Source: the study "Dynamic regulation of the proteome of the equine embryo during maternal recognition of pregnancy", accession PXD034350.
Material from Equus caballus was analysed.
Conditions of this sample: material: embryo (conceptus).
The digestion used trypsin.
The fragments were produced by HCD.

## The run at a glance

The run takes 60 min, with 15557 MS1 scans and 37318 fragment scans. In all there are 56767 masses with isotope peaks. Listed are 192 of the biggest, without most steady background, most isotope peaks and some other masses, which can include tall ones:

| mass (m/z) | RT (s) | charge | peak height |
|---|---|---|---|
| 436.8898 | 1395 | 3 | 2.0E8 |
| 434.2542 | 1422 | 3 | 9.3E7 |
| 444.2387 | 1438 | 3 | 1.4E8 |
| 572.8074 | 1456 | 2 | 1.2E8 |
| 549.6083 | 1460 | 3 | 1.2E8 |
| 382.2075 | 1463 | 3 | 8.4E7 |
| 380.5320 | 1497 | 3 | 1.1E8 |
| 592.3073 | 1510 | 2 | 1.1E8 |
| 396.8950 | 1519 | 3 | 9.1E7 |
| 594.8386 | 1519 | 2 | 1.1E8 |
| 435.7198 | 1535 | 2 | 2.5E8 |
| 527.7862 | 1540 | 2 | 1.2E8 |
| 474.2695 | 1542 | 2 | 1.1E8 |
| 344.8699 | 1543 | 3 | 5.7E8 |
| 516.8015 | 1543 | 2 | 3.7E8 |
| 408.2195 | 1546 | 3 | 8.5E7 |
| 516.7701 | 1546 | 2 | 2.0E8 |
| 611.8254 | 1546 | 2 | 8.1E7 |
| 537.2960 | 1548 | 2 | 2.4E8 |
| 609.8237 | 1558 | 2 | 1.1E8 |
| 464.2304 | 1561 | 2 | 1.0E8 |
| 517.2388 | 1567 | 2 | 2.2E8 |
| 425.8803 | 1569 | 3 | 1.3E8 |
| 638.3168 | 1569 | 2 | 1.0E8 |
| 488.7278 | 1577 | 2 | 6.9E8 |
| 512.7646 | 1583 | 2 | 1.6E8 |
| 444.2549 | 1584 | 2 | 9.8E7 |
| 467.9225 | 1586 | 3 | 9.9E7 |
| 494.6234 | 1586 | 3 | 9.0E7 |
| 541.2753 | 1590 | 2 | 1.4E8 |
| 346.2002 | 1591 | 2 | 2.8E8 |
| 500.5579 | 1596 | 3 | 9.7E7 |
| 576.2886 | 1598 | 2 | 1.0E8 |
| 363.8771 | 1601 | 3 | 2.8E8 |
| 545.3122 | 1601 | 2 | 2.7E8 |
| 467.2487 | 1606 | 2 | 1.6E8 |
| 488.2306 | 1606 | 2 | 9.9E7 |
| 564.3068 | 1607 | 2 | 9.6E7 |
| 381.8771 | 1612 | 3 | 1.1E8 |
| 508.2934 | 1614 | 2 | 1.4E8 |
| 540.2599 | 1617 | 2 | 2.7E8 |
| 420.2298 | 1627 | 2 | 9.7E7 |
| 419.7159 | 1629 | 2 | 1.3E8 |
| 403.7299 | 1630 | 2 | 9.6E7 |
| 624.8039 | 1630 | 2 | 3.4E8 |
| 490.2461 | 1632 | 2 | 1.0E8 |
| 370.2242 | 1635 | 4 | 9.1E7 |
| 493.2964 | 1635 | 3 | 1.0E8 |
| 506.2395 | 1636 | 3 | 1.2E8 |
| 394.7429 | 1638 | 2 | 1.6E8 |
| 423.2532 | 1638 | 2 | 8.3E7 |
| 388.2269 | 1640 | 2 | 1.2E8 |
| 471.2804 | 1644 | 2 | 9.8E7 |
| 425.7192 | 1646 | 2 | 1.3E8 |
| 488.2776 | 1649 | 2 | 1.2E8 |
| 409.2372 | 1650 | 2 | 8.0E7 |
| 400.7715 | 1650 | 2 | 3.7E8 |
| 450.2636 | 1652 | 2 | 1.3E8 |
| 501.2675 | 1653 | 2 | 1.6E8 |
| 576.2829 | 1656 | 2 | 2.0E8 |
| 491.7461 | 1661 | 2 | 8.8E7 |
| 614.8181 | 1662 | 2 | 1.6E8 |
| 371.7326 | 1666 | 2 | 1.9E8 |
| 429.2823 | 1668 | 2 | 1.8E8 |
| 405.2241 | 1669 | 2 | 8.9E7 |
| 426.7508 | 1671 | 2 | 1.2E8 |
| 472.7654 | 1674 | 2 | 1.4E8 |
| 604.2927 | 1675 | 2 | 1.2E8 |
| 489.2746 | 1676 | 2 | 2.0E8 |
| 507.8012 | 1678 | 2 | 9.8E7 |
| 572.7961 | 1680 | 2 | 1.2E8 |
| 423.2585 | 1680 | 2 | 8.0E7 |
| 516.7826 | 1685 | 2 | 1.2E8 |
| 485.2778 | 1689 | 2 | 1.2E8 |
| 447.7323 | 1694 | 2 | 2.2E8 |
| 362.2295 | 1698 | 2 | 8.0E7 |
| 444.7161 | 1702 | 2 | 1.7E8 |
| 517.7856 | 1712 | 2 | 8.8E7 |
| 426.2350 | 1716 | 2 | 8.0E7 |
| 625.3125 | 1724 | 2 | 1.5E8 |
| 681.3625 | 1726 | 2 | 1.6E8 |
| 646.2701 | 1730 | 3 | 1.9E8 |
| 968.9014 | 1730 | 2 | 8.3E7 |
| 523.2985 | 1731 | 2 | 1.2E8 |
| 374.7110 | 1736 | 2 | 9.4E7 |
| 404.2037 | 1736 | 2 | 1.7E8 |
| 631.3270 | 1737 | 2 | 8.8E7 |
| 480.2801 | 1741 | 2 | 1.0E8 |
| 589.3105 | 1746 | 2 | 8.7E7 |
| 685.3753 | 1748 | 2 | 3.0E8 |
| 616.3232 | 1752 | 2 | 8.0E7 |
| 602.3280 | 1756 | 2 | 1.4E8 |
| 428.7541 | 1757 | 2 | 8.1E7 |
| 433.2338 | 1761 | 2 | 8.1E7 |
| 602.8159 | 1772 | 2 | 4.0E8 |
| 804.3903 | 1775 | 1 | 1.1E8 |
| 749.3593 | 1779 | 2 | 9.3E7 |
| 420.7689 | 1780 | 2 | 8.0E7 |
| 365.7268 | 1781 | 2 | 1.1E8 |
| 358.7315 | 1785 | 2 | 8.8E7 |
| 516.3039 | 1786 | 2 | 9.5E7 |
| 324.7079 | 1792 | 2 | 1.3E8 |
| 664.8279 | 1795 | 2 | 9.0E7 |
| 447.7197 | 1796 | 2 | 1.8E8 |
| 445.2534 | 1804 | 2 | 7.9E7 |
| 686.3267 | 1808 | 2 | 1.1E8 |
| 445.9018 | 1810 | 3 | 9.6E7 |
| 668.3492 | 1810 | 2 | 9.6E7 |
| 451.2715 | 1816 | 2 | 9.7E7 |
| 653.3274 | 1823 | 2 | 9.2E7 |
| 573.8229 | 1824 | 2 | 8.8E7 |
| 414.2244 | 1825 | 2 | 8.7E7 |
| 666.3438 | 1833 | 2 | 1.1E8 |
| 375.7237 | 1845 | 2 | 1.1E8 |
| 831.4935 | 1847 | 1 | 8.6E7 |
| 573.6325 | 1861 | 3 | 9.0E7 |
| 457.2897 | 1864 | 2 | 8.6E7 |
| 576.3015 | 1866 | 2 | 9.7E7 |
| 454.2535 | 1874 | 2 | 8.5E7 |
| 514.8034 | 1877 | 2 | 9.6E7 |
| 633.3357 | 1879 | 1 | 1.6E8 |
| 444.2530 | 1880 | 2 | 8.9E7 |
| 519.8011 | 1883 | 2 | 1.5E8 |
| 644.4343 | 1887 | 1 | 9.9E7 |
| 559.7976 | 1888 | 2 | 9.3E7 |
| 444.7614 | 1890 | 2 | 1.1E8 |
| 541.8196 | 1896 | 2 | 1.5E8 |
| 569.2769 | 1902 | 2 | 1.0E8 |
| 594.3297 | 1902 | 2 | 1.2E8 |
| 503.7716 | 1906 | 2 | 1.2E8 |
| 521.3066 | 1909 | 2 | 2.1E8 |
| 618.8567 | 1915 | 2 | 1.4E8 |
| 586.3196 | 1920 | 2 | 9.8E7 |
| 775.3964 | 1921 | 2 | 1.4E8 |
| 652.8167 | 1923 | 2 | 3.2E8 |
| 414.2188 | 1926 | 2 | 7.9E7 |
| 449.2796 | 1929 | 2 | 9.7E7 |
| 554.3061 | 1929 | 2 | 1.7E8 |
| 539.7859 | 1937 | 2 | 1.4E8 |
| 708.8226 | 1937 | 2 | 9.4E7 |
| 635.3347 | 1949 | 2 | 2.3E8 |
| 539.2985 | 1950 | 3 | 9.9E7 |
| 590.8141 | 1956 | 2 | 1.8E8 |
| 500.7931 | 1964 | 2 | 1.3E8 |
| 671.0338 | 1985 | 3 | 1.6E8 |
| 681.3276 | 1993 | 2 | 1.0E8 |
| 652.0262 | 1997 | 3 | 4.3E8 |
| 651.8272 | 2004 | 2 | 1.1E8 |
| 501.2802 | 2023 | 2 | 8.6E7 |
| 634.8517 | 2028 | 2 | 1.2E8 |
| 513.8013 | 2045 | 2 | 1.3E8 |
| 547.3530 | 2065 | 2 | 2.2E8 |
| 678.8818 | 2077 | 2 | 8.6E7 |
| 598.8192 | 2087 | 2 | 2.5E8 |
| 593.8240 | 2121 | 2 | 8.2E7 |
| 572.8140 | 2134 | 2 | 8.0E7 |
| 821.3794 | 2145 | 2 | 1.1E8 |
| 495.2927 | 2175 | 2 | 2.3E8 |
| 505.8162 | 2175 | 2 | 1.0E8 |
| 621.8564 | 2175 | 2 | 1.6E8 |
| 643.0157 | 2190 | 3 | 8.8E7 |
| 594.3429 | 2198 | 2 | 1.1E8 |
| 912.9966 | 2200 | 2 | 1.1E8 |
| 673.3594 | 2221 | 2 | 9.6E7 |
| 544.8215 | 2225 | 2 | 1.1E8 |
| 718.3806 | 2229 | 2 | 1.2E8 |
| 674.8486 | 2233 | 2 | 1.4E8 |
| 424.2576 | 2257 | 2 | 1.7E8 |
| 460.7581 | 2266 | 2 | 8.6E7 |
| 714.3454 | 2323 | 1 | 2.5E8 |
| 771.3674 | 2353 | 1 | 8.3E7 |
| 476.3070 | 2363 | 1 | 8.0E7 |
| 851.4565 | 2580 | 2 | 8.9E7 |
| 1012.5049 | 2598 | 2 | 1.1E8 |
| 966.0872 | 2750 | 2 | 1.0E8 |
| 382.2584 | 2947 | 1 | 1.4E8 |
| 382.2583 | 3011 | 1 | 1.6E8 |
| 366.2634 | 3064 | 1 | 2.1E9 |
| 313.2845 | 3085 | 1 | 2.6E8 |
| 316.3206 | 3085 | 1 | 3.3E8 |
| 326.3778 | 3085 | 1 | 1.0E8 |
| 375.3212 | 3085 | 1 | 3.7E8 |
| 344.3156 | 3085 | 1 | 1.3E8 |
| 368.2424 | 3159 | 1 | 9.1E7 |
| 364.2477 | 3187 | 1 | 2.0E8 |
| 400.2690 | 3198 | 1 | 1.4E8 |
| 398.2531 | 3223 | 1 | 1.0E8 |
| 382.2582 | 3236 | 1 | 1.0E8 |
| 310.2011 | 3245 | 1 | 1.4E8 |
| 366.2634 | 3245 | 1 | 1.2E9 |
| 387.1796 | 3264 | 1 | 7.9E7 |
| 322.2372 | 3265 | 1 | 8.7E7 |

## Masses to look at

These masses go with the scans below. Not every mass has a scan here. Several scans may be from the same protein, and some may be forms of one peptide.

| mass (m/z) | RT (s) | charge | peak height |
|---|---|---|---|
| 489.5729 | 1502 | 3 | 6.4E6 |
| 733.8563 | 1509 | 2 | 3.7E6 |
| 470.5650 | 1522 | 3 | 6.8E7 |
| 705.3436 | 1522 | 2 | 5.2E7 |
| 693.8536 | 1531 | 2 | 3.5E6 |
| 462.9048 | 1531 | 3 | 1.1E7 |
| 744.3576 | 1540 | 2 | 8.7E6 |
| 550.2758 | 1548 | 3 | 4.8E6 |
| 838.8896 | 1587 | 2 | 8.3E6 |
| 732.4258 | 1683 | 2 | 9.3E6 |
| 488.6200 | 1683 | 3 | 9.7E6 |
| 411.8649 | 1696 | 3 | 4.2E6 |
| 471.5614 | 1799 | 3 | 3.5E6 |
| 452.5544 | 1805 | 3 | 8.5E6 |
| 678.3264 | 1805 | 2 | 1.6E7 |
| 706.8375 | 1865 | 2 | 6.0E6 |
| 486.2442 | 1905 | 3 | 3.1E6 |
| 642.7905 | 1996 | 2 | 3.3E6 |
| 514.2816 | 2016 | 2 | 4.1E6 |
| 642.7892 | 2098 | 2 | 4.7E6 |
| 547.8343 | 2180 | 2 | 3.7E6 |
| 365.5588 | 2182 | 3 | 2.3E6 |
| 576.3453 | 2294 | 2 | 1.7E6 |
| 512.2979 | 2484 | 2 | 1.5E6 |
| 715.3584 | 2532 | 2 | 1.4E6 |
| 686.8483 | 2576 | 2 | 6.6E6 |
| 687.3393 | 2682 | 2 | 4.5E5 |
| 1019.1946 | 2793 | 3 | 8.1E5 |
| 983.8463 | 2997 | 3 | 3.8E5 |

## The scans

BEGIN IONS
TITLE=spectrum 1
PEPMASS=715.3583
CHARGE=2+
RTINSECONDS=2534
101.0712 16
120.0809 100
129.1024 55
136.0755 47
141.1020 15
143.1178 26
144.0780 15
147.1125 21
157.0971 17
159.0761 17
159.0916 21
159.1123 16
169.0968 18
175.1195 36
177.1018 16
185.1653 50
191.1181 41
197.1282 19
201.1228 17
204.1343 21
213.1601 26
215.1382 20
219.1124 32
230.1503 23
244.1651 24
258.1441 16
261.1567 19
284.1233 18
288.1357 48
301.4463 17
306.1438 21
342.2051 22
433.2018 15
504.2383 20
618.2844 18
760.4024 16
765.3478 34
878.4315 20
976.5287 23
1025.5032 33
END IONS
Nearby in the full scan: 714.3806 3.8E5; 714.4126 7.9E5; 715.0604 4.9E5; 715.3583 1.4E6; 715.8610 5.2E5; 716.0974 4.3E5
Interpretation: AFSVFLFNAD[Carbamidomethyl]NK (confidence 90%)
Source protein: isopentenyl-diphosphate Delta-isomerase (IDI1, F6S2D0)
Annotation:
- 120.0809: immonium F
- 129.1024: y1-H2O
- 147.1125: y1
- 191.1181: a2
- 219.1124: b2
- 261.1567: y2
- 288.1357: b3-H2O
- 306.1438: b3
- 433.2018: y3
- 504.2383: y4
- 618.2844: y5
- 765.3478: y6
- 878.4315: y7
- 1025.5032: y8

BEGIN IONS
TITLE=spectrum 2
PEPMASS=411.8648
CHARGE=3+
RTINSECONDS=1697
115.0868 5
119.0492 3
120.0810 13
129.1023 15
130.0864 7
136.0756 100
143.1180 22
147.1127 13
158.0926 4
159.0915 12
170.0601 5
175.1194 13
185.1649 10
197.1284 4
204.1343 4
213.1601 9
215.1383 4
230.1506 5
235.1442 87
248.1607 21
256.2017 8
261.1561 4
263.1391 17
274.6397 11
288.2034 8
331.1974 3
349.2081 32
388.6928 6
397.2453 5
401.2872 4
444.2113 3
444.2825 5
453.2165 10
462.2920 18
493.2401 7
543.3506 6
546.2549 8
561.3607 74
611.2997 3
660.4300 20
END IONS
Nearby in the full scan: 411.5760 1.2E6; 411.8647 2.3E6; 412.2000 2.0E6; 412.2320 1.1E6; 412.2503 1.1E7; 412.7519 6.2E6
Interpretation: AAWEIDC[Carbamidomethyl]GRR (confidence 90%)
Source protein: Medium-chain specific acyl-CoA dehydrogenase, mitochondrial (ACADM, A0A3Q2HVF7)
Annotation:
- 115.0868: a2
- 158.0926: y1-NH3
- 159.0915: immonium W
- 175.1194: y1
- 274.6397: y4 2+
- 388.6928: y6 2+
- 444.2113: y7-H2O 2+
- 453.2165: y7 2+
- 546.2549: y8 2+

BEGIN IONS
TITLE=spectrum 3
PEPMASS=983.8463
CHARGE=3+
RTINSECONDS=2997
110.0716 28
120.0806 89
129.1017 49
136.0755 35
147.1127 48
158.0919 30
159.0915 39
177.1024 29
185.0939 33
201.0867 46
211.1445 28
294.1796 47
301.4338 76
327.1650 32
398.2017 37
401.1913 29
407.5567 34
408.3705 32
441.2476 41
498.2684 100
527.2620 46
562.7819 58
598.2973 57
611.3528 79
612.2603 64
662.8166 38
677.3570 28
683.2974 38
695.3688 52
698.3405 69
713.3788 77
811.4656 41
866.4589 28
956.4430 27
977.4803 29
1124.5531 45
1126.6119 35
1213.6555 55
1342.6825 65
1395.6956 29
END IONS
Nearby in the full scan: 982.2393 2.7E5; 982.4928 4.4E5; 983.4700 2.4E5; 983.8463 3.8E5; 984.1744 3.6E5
Interpretation: TGPAATTLPDGAAAEALVESSEVTVIGFFK (confidence 90%)
Source protein: Protein disulfide-isomerase (P4HB, F7B821)
Annotation:
- 120.0806: immonium F
- 129.1017: y1-H2O
- 147.1127: y1
- 201.0867: int(AE)
- 211.1445: int(LP)
- 294.1796: y2
- 327.1650: b4
- 398.2017: b5
- 441.2476: y3
- 498.2684: y4
- 611.3528: y5
- 695.3688: b8-H2O
- 713.3788: b8
- 811.4656: y7
- 1124.5531: b13
- 1126.6119: y10
- 1342.6825: y12

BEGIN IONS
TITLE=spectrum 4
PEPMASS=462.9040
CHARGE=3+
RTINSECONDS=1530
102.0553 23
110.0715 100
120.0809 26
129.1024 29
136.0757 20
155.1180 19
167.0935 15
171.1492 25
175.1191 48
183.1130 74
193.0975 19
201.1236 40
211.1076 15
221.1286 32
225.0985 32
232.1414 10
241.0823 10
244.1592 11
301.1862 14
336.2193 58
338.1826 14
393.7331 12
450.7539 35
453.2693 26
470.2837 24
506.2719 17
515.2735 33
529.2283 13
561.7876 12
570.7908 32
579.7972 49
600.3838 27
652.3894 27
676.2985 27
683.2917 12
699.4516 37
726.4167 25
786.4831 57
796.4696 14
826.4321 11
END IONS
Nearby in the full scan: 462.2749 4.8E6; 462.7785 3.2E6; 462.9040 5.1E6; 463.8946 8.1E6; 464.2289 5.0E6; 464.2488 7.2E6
Interpretation: EVEENDAIGVRR (confidence 99%)
Source protein: isopentenyl-diphosphate Delta-isomerase (IDI1, F6S2D0)
Annotation:
- 102.0553: a1
- 175.1191: y1
- 201.1236: a2
- 211.1076: b2-H2O
- 244.1592: y4 2+
- 336.2193: y6 2+
- 393.7331: y7 2+
- 450.7539: y8 2+
- 470.2837: y4-NH3
- 506.2719: y9-H2O 2+
- 515.2735: y9 2+
- 570.7908: y10-H2O 2+
- 579.7972: y10 2+

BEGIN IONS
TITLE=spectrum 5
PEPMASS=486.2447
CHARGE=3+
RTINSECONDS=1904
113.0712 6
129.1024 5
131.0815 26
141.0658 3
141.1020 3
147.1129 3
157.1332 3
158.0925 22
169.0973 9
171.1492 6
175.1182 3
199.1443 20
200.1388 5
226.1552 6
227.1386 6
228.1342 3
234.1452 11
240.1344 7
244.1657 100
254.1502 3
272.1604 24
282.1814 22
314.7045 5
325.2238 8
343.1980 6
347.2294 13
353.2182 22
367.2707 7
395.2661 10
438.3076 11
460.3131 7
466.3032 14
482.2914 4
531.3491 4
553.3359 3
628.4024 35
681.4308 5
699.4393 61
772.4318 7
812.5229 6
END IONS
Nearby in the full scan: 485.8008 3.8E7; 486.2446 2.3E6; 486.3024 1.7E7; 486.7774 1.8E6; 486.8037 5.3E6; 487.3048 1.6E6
Interpretation: no reliable match

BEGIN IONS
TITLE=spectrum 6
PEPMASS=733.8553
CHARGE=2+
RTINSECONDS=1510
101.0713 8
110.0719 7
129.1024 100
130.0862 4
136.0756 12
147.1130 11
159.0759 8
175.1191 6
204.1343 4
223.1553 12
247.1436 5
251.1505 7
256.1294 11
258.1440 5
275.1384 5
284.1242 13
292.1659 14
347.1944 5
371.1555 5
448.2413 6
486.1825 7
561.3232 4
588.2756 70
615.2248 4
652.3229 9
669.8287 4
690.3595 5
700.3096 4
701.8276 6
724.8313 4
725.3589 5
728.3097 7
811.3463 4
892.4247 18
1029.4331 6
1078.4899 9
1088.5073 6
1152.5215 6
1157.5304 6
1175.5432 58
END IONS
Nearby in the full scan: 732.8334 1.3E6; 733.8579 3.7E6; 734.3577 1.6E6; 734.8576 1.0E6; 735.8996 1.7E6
Interpretation: YKPE[Carbamidomethyl]SDELTAEK (confidence 85%)
Source protein: Protein disulfide-isomerase (P4HB, F7B821)
Annotation:
- 129.1024: y1-H2O
- 130.0862: y1-NH3
- 136.0756: immonium Y
- 147.1130: y1
- 256.1294: int(PE[Carbamidomethyl]-CO)
- 258.1440: y2-H2O
- 275.1384: b2-NH3
- 284.1242: int(PE[Carbamidomethyl])
- 292.1659: b2
- 347.1944: y3
- 371.1555: int(PE[Carbamidomethyl]S)
- 448.2413: y4
- 486.1825: int(PE[Carbamidomethyl]SD)
- 561.3232: y5
- 588.2756: y10 2+
- 615.2248: int(PE[Carbamidomethyl]SDE)
- 652.3229: y11 2+
- 728.3097: int(PE[Carbamidomethyl]SDEL)
- 892.4247: y8
- 1078.4899: y9
- 1157.5304: y10-H2O
- 1175.5432: y10

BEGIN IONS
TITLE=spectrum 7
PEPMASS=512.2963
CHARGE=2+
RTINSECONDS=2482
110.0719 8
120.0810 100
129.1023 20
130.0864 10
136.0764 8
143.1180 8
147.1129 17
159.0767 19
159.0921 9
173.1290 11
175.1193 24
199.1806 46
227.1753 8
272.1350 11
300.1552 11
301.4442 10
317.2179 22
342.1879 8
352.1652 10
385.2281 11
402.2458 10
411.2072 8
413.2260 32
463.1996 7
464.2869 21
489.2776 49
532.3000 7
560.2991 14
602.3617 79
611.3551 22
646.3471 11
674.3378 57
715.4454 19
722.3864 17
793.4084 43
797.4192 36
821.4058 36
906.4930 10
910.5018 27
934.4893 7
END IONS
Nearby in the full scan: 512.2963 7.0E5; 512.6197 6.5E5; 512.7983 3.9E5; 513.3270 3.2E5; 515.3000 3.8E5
Interpretation: ILE[Carbamidomethyl]FFGLK (confidence 90%)
Source protein: Protein disulfide-isomerase (P4HB, F7B821)
Annotation:
- 120.0810: immonium F
- 129.1023: y1-H2O
- 130.0864: y1-NH3
- 147.1129: y1
- 199.1806: a2
- 227.1753: b2
- 317.2179: y3
- 352.1652: int(FFG)
- 464.2869: y4
- 611.3551: y5
- 797.4192: y6
- 910.5018: y7

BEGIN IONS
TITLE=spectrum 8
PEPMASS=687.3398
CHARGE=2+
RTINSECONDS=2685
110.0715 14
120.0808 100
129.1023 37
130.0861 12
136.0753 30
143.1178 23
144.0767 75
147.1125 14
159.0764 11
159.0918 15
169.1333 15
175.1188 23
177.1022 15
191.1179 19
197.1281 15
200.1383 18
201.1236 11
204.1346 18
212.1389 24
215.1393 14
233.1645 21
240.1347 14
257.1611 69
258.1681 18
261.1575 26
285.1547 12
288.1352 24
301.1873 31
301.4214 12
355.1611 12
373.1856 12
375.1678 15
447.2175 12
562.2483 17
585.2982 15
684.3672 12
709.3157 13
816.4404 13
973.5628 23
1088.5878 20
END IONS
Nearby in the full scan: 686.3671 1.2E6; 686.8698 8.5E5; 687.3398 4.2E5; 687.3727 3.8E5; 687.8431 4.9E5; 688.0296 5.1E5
Compared with scan 1, the neutral mass is about 56.04 Da lighter. Recurring here: that scan's y1 and y2. Shifted by that mass: scan 1's y5 to 562.2483, y6 to 709.3157.
Interpretation: AFSVFLFN[Deamidated]ADNK (confidence 80%)
Source protein: isopentenyl-diphosphate Delta-isomerase (IDI1, F6S2D0), if the peptide is right
Annotation:
- 120.0808: immonium F
- 129.1023: y1-H2O
- 130.0861: y1-NH3
- 147.1125: y1
- 191.1179: a2
- 261.1575: y2
- 288.1352: b3-H2O
- 355.1611: y6 2+
- 447.2175: y4
- 562.2483: y5
- 709.3157: y6

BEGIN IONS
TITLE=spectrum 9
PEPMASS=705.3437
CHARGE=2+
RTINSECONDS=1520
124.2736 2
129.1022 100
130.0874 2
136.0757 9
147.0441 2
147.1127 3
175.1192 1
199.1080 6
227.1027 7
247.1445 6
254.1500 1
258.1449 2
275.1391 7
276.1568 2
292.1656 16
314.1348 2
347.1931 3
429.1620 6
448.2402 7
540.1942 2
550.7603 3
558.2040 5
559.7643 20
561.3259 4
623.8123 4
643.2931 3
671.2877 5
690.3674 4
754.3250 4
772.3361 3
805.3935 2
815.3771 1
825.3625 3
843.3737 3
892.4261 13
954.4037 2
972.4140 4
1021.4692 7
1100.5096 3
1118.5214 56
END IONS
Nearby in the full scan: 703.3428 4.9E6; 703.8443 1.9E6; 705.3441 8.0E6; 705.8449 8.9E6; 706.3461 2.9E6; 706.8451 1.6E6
Against scan 6, the neutral mass is about 57.02 Da lighter. Shared peaks include scan 6's b2, y1, y3, y4, y5 and y8. Moved by the same mass, divided by the ion's charge: scan 6's y9 to 1021.4692, y10 to 1118.5214, y10 2+ to 559.7643, y11 2+ to 623.8123.
Interpretation: YKPESDELTAEK (confidence 99%)
Source protein: Protein disulfide-isomerase (P4HB, F7B821)
Annotation:
- 129.1022: y1-H2O
- 130.0874: y1-NH3
- 136.0757: immonium Y
- 147.1127: y1
- 199.1080: int(PE-CO)
- 227.1027: int(PE)
- 258.1449: y2-H2O
- 275.1391: b2-NH3
- 276.1568: y2
- 292.1656: b2
- 314.1348: int(PES)
- 347.1931: y3
- 429.1620: int(PESD)
- 448.2402: y4
- 550.7603: y10-H2O 2+
- 558.2040: int(PESDE)
- 559.7643: y10 2+
- 561.3259: y5
- 623.8123: y11 2+
- 671.2877: int(PESDEL)
- 690.3674: y6
- 805.3935: y7
- 892.4261: y8
- 1021.4692: y9
- 1100.5096: y10-H2O
- 1118.5214: y10

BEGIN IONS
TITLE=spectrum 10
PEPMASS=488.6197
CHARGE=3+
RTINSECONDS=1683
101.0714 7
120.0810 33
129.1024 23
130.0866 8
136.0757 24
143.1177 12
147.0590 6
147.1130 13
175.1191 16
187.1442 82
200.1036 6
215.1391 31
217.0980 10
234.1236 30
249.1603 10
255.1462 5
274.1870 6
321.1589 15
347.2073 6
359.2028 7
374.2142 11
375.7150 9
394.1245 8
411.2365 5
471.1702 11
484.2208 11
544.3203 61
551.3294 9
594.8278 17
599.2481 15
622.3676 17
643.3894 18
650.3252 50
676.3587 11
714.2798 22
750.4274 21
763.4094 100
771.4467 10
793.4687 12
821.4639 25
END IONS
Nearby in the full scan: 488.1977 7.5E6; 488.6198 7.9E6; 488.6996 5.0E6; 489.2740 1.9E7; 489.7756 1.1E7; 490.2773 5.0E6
Interpretation: TRPPVAAGAVGLAQR (confidence 99%)
Source protein: Medium-chain specific acyl-CoA dehydrogenase, mitochondrial (ACADM, A0A3Q2HVF7)
Annotation:
- 101.0714: immonium Q
- 175.1191: y1
- 200.1036: int(AAG)
- 347.2073: b7 2+
- 374.2142: y3
- 375.7150: b8 2+
- 411.2365: b9 2+
- 544.3203: y5
- 551.3294: b5
- 622.3676: b6
- 643.3894: y6
- 750.4274: b8
- 771.4467: y8
- 793.4687: a9
- 821.4639: b9

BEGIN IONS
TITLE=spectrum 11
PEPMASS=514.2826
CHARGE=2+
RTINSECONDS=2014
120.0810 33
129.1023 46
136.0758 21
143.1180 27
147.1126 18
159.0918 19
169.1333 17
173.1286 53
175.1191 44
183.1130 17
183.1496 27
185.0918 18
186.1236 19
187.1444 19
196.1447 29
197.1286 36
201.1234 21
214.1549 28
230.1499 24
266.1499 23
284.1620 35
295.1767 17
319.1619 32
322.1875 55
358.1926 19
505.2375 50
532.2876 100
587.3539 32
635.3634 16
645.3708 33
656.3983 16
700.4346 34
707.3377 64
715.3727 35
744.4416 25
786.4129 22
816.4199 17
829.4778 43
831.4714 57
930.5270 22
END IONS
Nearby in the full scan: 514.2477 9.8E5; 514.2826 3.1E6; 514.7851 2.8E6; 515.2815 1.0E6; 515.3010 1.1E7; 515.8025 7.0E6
Interpretation: QLAPIWD[Carbamidomethyl]K (confidence 90%)
Source protein: Protein disulfide-isomerase (P4HB, F7B821)
Annotation:
- 129.1023: y1-H2O
- 147.1126: y1
- 159.0918: immonium W
- 214.1549: a2
- 295.1767: b3-H2O
- 319.1619: y2
- 358.1926: y5 2+
- 505.2375: y3
- 715.3727: y5
- 786.4129: y6

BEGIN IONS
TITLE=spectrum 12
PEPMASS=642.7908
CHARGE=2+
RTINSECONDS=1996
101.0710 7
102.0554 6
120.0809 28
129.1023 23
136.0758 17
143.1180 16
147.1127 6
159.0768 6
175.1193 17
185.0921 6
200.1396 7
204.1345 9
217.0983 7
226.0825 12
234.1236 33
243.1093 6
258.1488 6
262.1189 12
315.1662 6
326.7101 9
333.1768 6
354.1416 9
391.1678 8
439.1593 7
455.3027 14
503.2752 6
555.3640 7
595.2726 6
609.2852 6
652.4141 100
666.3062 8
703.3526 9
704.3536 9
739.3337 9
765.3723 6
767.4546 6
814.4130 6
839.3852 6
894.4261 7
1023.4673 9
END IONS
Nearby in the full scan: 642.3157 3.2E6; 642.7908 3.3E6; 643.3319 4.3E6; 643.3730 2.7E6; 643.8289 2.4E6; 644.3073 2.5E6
Interpretation: NFEEVAFDE[Carbamidomethyl]K (confidence 75%)
Source protein: Protein disulfide-isomerase (P4HB, F7B821), if the peptide is right
Annotation:
- 102.0554: immonium E
- 120.0809: immonium F
- 129.1023: y1-H2O
- 147.1127: y1
- 234.1236: a2
- 262.1189: b2
- 315.1662: y2-H2O
- 333.1768: y2
- 391.1678: b3
- 595.2726: y4
- 666.3062: y5
- 765.3723: y6
- 894.4261: y7
- 1023.4673: y8

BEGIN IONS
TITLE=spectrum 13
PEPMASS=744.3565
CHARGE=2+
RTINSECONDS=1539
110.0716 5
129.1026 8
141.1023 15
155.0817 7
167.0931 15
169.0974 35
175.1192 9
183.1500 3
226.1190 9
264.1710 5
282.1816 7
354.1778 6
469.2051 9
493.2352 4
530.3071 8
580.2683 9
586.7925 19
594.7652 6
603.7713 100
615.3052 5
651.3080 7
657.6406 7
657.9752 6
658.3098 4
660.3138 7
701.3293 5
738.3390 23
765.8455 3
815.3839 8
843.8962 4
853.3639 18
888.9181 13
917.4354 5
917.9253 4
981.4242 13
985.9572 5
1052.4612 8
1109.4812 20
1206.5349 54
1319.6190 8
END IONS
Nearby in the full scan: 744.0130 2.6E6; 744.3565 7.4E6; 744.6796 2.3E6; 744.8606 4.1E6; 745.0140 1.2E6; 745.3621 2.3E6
Interpretation: APLPGAQDSASSGSSR (confidence 99%)
Source protein: Stomatin-like protein 2, mitochondrial (STOML2, F6R2L2)
Annotation:
- 141.1023: a2
- 155.0817: int(PG)
- 169.0974: b2
- 175.1192: y1
- 226.1190: int(PGA)
- 264.1710: b3-H2O
- 282.1816: b3
- 354.1778: int(PGAQ)
- 469.2051: int(PGAQD)
- 493.2352: y5
- 580.2683: y6
- 594.7652: y13-H2O 2+
- 603.7713: y13 2+
- 651.3080: y7
- 660.3138: y14 2+
- 738.3390: y8
- 853.3639: y9
- 981.4242: y10
- 1052.4612: y11
- 1109.4812: y12
- 1206.5349: y13
- 1319.6190: y14

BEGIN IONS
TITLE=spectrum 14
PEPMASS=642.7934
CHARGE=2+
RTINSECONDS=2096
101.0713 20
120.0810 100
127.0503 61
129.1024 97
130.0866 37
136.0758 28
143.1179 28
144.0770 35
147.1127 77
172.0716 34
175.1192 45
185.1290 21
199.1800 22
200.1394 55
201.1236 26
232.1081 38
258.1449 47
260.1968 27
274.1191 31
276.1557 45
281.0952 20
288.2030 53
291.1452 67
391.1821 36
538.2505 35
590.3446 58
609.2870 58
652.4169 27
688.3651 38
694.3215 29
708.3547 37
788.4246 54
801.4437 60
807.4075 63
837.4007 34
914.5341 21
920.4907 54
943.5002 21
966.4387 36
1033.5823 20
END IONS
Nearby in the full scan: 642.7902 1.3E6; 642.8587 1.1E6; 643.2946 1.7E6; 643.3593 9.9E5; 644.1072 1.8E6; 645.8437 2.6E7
Interpretation: [Carbamidomethyl]-NFEEVAFDEK (confidence 90%)
Source protein: Protein disulfide-isomerase (P4HB, F7B821)
Annotation:
- 120.0810: immonium F
- 129.1024: y1-H2O
- 130.0866: y1-NH3
- 144.0770: a1
- 147.1127: y1
- 172.0716: b1
- 258.1449: y2-H2O
- 276.1557: y2
- 291.1452: a2
- 391.1821: y3
- 538.2505: y4
- 609.2870: y5
- 708.3547: y6
- 837.4007: y7
- 966.4387: y8

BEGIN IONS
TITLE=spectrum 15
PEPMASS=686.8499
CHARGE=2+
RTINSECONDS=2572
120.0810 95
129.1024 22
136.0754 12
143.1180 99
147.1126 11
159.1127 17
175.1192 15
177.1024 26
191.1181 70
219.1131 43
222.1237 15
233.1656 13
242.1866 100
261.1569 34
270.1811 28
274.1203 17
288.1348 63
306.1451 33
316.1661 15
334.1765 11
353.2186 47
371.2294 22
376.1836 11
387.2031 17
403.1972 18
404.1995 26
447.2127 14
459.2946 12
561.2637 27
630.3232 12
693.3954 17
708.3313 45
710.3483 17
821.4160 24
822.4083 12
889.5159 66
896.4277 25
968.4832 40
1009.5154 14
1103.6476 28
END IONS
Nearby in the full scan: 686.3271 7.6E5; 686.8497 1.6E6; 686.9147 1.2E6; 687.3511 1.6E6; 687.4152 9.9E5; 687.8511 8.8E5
Relative to scan 1, this peptide measures about 57.02 Da lighter. The peaks in common include scan 1's b2, b3, y1 and y2. Moved by the same mass: that scan's y3 to 376.1836, y5 to 561.2637, y6 to 708.3313, y7 to 821.4160, y8 to 968.4832.
Interpretation: AFSVFLFNADNK (confidence 99%)
Source protein: isopentenyl-diphosphate Delta-isomerase (IDI1, F6S2D0)
Annotation:
- 120.0810: immonium F
- 129.1024: y1-H2O
- 147.1126: y1
- 191.1181: a2
- 219.1131: b2
- 261.1569: y2
- 288.1348: b3-H2O
- 306.1451: b3
- 316.1661: int(FSV-H2O)
- 334.1765: int(FSV)
- 376.1836: y3
- 387.2031: b4-H2O
- 561.2637: y5
- 708.3313: y6
- 821.4160: y7
- 968.4832: y8

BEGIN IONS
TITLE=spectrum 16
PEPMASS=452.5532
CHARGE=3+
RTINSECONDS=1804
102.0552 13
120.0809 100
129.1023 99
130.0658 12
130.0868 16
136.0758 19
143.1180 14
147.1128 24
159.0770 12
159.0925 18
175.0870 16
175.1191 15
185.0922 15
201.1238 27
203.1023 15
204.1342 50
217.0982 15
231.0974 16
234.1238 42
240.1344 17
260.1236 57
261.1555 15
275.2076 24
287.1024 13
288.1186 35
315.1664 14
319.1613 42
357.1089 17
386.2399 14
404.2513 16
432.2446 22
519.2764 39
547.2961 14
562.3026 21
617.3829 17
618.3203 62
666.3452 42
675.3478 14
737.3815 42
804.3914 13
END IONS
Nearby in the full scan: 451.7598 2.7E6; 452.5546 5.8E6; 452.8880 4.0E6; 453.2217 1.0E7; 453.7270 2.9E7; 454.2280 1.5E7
Interpretation: NFEEVAFDEKK (confidence 99%)
Source protein: Protein disulfide-isomerase (P4HB, F7B821)
Annotation:
- 102.0552: immonium E
- 120.0809: immonium F
- 129.1023: y1-H2O
- 130.0868: y1-NH3
- 147.1128: y1
- 234.1238: a2
- 275.2076: y2
- 386.2399: y3-H2O
- 404.2513: y3
- 519.2764: y4
- 666.3452: y5
- 737.3815: y6

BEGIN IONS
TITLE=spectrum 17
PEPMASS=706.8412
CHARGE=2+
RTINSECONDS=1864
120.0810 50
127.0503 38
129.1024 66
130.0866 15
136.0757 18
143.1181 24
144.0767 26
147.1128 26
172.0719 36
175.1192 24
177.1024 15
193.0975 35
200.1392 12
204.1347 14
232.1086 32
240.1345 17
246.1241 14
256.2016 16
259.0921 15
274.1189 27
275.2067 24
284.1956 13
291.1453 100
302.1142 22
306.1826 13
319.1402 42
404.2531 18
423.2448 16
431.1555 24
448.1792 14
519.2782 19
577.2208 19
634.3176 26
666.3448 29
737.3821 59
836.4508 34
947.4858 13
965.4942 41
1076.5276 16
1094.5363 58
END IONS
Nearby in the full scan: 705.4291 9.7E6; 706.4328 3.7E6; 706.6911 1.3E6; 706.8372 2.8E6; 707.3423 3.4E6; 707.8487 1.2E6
Against scan 16, this peptide measures about 57.03 Da heavier. Recurring here: that scan's y1, y2, y3, y4, y5 and y6.
Interpretation: [Carbamidomethyl]-NFEEVAFDEKK (confidence 75%)
Source protein: Protein disulfide-isomerase (P4HB, F7B821), if the peptide is right
Annotation:
- 120.0810: immonium F
- 129.1024: y1-H2O
- 130.0866: y1-NH3
- 144.0767: a1
- 147.1128: y1
- 172.0719: b1
- 259.0921: int(EE)
- 275.2067: y2
- 291.1453: a2
- 302.1142: b2-NH3
- 319.1402: b2
- 404.2531: y3
- 431.1555: b3-NH3
- 448.1792: b3
- 519.2782: y4
- 577.2208: b4
- 666.3448: y5
- 737.3821: y6
- 836.4508: y7
- 947.4858: y8-H2O
- 965.4942: y8
- 1076.5276: y9-H2O
- 1094.5363: y9

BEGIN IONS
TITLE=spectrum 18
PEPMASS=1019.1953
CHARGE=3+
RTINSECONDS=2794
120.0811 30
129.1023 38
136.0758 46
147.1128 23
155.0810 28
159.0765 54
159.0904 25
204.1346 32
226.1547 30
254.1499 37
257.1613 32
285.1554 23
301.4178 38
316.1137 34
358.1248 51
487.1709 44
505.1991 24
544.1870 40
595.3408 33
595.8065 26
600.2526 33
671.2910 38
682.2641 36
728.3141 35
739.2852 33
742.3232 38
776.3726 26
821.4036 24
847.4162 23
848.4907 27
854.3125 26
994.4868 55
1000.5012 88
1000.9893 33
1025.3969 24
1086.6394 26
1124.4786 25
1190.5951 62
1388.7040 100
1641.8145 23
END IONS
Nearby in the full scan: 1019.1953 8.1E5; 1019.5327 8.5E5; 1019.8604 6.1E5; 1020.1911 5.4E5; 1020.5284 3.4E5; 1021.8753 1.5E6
Interpretation: SSGGAYPSIPLSSPLPGVPTPVFATVDGQEK (confidence 60%)
Source protein: Mitochondrial-processing peptidase subunit alpha (PMPCA, A0A9L0SL90), if the peptide is right
Annotation:
- 120.0811: immonium F
- 129.1023: y1-H2O
- 136.0758: immonium Y
- 147.1128: y1
- 254.1499: int(PGV)
- 505.1991: b6-H2O
- 595.3408: int(PSIPLS)
- 595.8065: y11 2+
- 776.3726: y7
- 847.4162: y8
- 994.4868: y9
- 1190.5951: y11
- 1388.7040: y13

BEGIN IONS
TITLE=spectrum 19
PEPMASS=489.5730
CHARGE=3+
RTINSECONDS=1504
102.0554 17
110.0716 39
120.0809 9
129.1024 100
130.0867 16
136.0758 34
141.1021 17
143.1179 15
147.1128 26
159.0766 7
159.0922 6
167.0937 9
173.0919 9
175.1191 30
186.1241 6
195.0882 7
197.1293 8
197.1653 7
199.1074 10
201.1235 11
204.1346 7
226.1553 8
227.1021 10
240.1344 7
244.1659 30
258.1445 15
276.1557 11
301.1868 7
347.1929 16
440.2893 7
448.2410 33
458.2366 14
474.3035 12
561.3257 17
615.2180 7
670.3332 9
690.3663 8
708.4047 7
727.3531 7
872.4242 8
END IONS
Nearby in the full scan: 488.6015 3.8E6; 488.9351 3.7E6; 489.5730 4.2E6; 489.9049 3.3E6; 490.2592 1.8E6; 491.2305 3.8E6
The same neutral mass as scan 6, at another charge and at about the same time. A modification may sit on another residue here, which would move the fragments between the two sites. The peaks in common include scan 6's y1, y3, y4 and y5.
Interpretation: [Carbamidomethyl]-YKPESDELTAEK (confidence 55%); alternatively YKPESD[Carbamidomethyl]ELTAEK (confidence 10%); alternatively YKPE[Carbamidomethyl]SDELTAEK (confidence 5%)
Source protein: Protein disulfide-isomerase (P4HB, F7B821), if the peptide is right
Annotation for the leading candidate:
- 102.0554: immonium E
- 129.1024: y1-H2O
- 130.0867: y1-NH3
- 136.0758: immonium Y
- 147.1128: y1
- 258.1445: y2-H2O
- 276.1557: y2
- 347.1929: y3
- 448.2410: y4
- 561.3257: y5
- 690.3663: y6

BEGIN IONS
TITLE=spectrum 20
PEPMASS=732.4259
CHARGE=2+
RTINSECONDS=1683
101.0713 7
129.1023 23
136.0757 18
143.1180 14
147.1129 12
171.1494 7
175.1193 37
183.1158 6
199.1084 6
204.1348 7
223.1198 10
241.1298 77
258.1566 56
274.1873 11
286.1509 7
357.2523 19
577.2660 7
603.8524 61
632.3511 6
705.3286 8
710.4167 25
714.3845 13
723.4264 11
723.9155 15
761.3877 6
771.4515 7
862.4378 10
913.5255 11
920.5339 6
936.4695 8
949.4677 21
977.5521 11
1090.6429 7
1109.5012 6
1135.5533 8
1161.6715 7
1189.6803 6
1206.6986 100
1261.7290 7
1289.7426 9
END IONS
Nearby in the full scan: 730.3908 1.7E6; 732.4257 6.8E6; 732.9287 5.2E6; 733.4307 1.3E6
Interpretation: TRPPVAAGAVGLAQR (confidence 99%)
Source protein: Medium-chain specific acyl-CoA dehydrogenase, mitochondrial (ACADM, A0A3Q2HVF7)
Annotation:
- 101.0713: immonium Q
- 175.1193: y1
- 241.1298: b2-NH3
- 258.1566: b2
- 286.1509: y2-NH3
- 603.8524: y13 2+
- 723.4264: parent-H2O 2+
- 723.9155: parent-NH3 2+
- 771.4515: y8
- 913.5255: y10
- 920.5339: b10
- 977.5521: b11
- 1090.6429: b12
- 1161.6715: b13
- 1189.6803: y13-NH3
- 1206.6986: y13
- 1289.7426: b14

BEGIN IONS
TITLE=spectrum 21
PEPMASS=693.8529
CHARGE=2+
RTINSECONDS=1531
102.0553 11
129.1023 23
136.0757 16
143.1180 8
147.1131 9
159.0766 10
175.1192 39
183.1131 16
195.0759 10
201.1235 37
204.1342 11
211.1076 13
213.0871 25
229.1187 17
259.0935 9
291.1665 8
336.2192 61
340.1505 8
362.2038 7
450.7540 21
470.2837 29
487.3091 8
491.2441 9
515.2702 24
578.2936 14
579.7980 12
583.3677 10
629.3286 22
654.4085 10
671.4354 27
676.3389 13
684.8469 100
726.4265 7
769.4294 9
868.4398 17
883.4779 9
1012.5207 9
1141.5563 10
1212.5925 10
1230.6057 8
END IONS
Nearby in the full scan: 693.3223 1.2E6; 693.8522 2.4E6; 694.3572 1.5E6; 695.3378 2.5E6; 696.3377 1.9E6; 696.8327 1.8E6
Same neutral mass as scan 4, in a different charge state and at about the same time. The peaks in common include scan 4's y1, y6 2+, y8 2+, y9 2+ and y10 2+.
Interpretation: EVEENDAIGVRR (confidence 99%)
Source protein: isopentenyl-diphosphate Delta-isomerase (IDI1, F6S2D0)
Annotation:
- 102.0553: a1
- 175.1192: y1
- 201.1235: a2
- 211.1076: b2-H2O
- 229.1187: b2
- 259.0935: int(EE)
- 336.2192: y6 2+
- 340.1505: b3-H2O
- 450.7540: y8 2+
- 470.2837: y4-NH3
- 487.3091: y4
- 515.2702: y9 2+
- 579.7980: y10 2+
- 583.3677: y5-NH3
- 629.3286: y11 2+
- 654.4085: y6-NH3
- 671.4354: y6
- 684.8469: parent-H2O 2+
- 769.4294: y7-NH3
- 883.4779: y8-NH3
- 1012.5207: y9-NH3
- 1141.5563: y10-NH3
- 1212.5925: b11

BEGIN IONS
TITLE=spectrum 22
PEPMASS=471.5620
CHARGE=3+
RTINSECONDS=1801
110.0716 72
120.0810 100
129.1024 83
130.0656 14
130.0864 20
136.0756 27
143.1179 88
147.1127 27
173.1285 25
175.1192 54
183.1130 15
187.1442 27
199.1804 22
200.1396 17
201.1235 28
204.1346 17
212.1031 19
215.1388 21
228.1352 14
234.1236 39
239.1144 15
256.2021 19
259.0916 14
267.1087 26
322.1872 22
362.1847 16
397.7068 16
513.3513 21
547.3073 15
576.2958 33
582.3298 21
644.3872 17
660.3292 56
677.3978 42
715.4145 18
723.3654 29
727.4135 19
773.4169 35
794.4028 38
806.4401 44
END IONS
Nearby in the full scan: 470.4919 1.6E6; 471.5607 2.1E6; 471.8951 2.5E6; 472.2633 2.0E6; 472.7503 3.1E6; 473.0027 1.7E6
Interpretation: NFEEVAFD[Carbamidomethyl]EKK (confidence 15%); alternatively NFEEVAFDE[Carbamidomethyl]KK (confidence 15%); alternatively NFEEVAFDEK[Carbamidomethyl]K (confidence 5%)
Source protein: Protein disulfide-isomerase (P4HB, F7B821), if the peptide is right
Annotation for the leading candidate:
- 120.0810: immonium F
- 129.1024: y1-H2O
- 130.0864: y1-NH3
- 147.1127: y1
- 234.1236: a2
- 362.1847: y5 2+
- 397.7068: y6 2+
- 576.2958: y4
- 723.3654: y5
- 794.4028: y6

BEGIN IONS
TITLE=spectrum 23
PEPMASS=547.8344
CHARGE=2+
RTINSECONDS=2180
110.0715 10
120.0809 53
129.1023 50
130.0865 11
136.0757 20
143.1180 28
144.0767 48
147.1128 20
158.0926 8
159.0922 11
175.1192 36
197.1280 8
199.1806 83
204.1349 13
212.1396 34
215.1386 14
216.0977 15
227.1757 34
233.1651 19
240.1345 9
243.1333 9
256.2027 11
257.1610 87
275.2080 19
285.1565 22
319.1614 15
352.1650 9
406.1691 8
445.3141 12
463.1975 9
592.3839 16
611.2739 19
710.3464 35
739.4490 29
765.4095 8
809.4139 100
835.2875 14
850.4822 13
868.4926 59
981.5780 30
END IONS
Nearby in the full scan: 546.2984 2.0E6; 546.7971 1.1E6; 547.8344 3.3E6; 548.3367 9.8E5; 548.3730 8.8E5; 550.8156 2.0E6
Relative to scan 7, this peptide measures about 71.08 Da heavier. The peaks in common include scan 7's b2 and y1. Shifted by that mass: that scan's y6 to 868.4926 (y7 here), y7 to 981.5780 (y8 here).
Interpretation: ILEFFGLKK (confidence 99%)
Source protein: Protein disulfide-isomerase (P4HB, F7B821)
Annotation:
- 120.0809: immonium F
- 129.1023: y1-H2O
- 130.0865: y1-NH3
- 147.1128: y1
- 199.1806: a2
- 227.1757: b2
- 275.2080: y2
- 352.1650: int(FFG)
- 445.3141: y4
- 592.3839: y5
- 739.4490: y6
- 850.4822: y7-H2O
- 868.4926: y7
- 981.5780: y8

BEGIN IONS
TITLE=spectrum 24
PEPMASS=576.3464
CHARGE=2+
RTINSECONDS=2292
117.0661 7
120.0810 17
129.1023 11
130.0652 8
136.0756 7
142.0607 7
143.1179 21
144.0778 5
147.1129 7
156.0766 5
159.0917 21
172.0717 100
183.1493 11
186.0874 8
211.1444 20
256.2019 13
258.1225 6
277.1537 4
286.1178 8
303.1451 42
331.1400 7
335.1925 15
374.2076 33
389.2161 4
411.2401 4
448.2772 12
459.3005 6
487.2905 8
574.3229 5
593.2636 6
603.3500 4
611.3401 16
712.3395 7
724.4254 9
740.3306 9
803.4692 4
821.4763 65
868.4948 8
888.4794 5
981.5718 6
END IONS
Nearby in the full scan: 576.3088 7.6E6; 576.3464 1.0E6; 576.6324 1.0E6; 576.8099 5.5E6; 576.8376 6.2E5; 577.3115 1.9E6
Interpretation: [Carbamidomethyl]-ILEFFGLKK (confidence 40%)
Source protein: Protein disulfide-isomerase (P4HB, F7B821), if the peptide is right
Annotation:
- 120.0810: immonium F
- 129.1023: y1-H2O
- 143.1179: a1
- 147.1129: y1
- 256.2019: a2
- 868.4948: y7
- 981.5718: y8

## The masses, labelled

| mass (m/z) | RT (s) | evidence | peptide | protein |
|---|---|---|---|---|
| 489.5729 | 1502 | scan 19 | [Carbamidomethyl]-YKPESDELTAEK (uncertain) | P4HB, if the peptide is right |
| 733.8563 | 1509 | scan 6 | YKPE[Carbamidomethyl]SDELTAEK | P4HB |
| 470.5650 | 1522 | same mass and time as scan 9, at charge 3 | YKPESDELTAEK | P4HB |
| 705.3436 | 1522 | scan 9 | YKPESDELTAEK | P4HB |
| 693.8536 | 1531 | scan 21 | EVEENDAIGVRR | IDI1 |
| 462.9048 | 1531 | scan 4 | EVEENDAIGVRR | IDI1 |
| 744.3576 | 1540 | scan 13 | APLPGAQDSASSGSSR | STOML2 |
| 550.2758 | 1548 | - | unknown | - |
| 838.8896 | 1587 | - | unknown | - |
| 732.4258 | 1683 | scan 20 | TRPPVAAGAVGLAQR | ACADM |
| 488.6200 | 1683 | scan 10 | TRPPVAAGAVGLAQR | ACADM |
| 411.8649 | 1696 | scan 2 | AAWEIDC[Carbamidomethyl]GRR | ACADM |
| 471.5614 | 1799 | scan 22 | NFEEVAFD[Carbamidomethyl]EKK (only a guess) | P4HB, if the peptide is right |
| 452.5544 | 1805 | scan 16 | NFEEVAFDEKK | P4HB |
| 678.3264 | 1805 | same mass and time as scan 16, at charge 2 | NFEEVAFDEKK | P4HB |
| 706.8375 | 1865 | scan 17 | [Carbamidomethyl]-NFEEVAFDEKK (uncertain) | P4HB, if the peptide is right |
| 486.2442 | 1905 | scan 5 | unknown | - |
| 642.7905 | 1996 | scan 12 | NFEEVAFDE[Carbamidomethyl]K (uncertain) | P4HB, if the peptide is right |
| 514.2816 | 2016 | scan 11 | QLAPIWD[Carbamidomethyl]K | P4HB |
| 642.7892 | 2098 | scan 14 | [Carbamidomethyl]-NFEEVAFDEK | P4HB |
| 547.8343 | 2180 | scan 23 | ILEFFGLKK | P4HB |
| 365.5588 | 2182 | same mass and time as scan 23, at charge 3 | ILEFFGLKK | P4HB |
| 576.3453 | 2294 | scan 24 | [Carbamidomethyl]-ILEFFGLKK (only a guess) | P4HB, if the peptide is right |
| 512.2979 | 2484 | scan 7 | ILE[Carbamidomethyl]FFGLK | P4HB |
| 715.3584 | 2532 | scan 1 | AFSVFLFNAD[Carbamidomethyl]NK | IDI1 |
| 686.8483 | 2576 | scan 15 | AFSVFLFNADNK | IDI1 |
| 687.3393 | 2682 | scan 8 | AFSVFLFN[Deamidated]ADNK (uncertain) | IDI1, if the peptide is right |
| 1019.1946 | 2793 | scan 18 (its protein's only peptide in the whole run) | SSGGAYPSIPLSSPLPGVPTPVFATVDGQEK (uncertain) | PMPCA, if the peptide is right (rests on one peptide) |
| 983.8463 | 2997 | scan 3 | TGPAATTLPDGAAAEALVESSEVTVIGFFK | P4HB |

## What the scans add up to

- Scans 1, 4, 15 and 21: 2 peptides of isopentenyl-diphosphate Delta-isomerase (IDI1, F6S2D0). These scans cover residues 119-130 and 161-172 of its 293 residues. Scan 8 may belong here too.
- Scans 2, 10 and 20: 2 peptides of Medium-chain specific acyl-CoA dehydrogenase, mitochondrial (ACADM, A0A3Q2HVF7). These scans cover residues 286-300 and 346-355 of its 427 residues.
- Scans 3, 6, 7, 9, 11, 14, 16 and 23: 7 peptides of Protein disulfide-isomerase (P4HB, F7B821). These scans cover residues 135-164, 303-311, 329-340, 378-388 and 404-411 of its 510 residues. Scans 12, 17, 19, 22 and 24 may belong here too.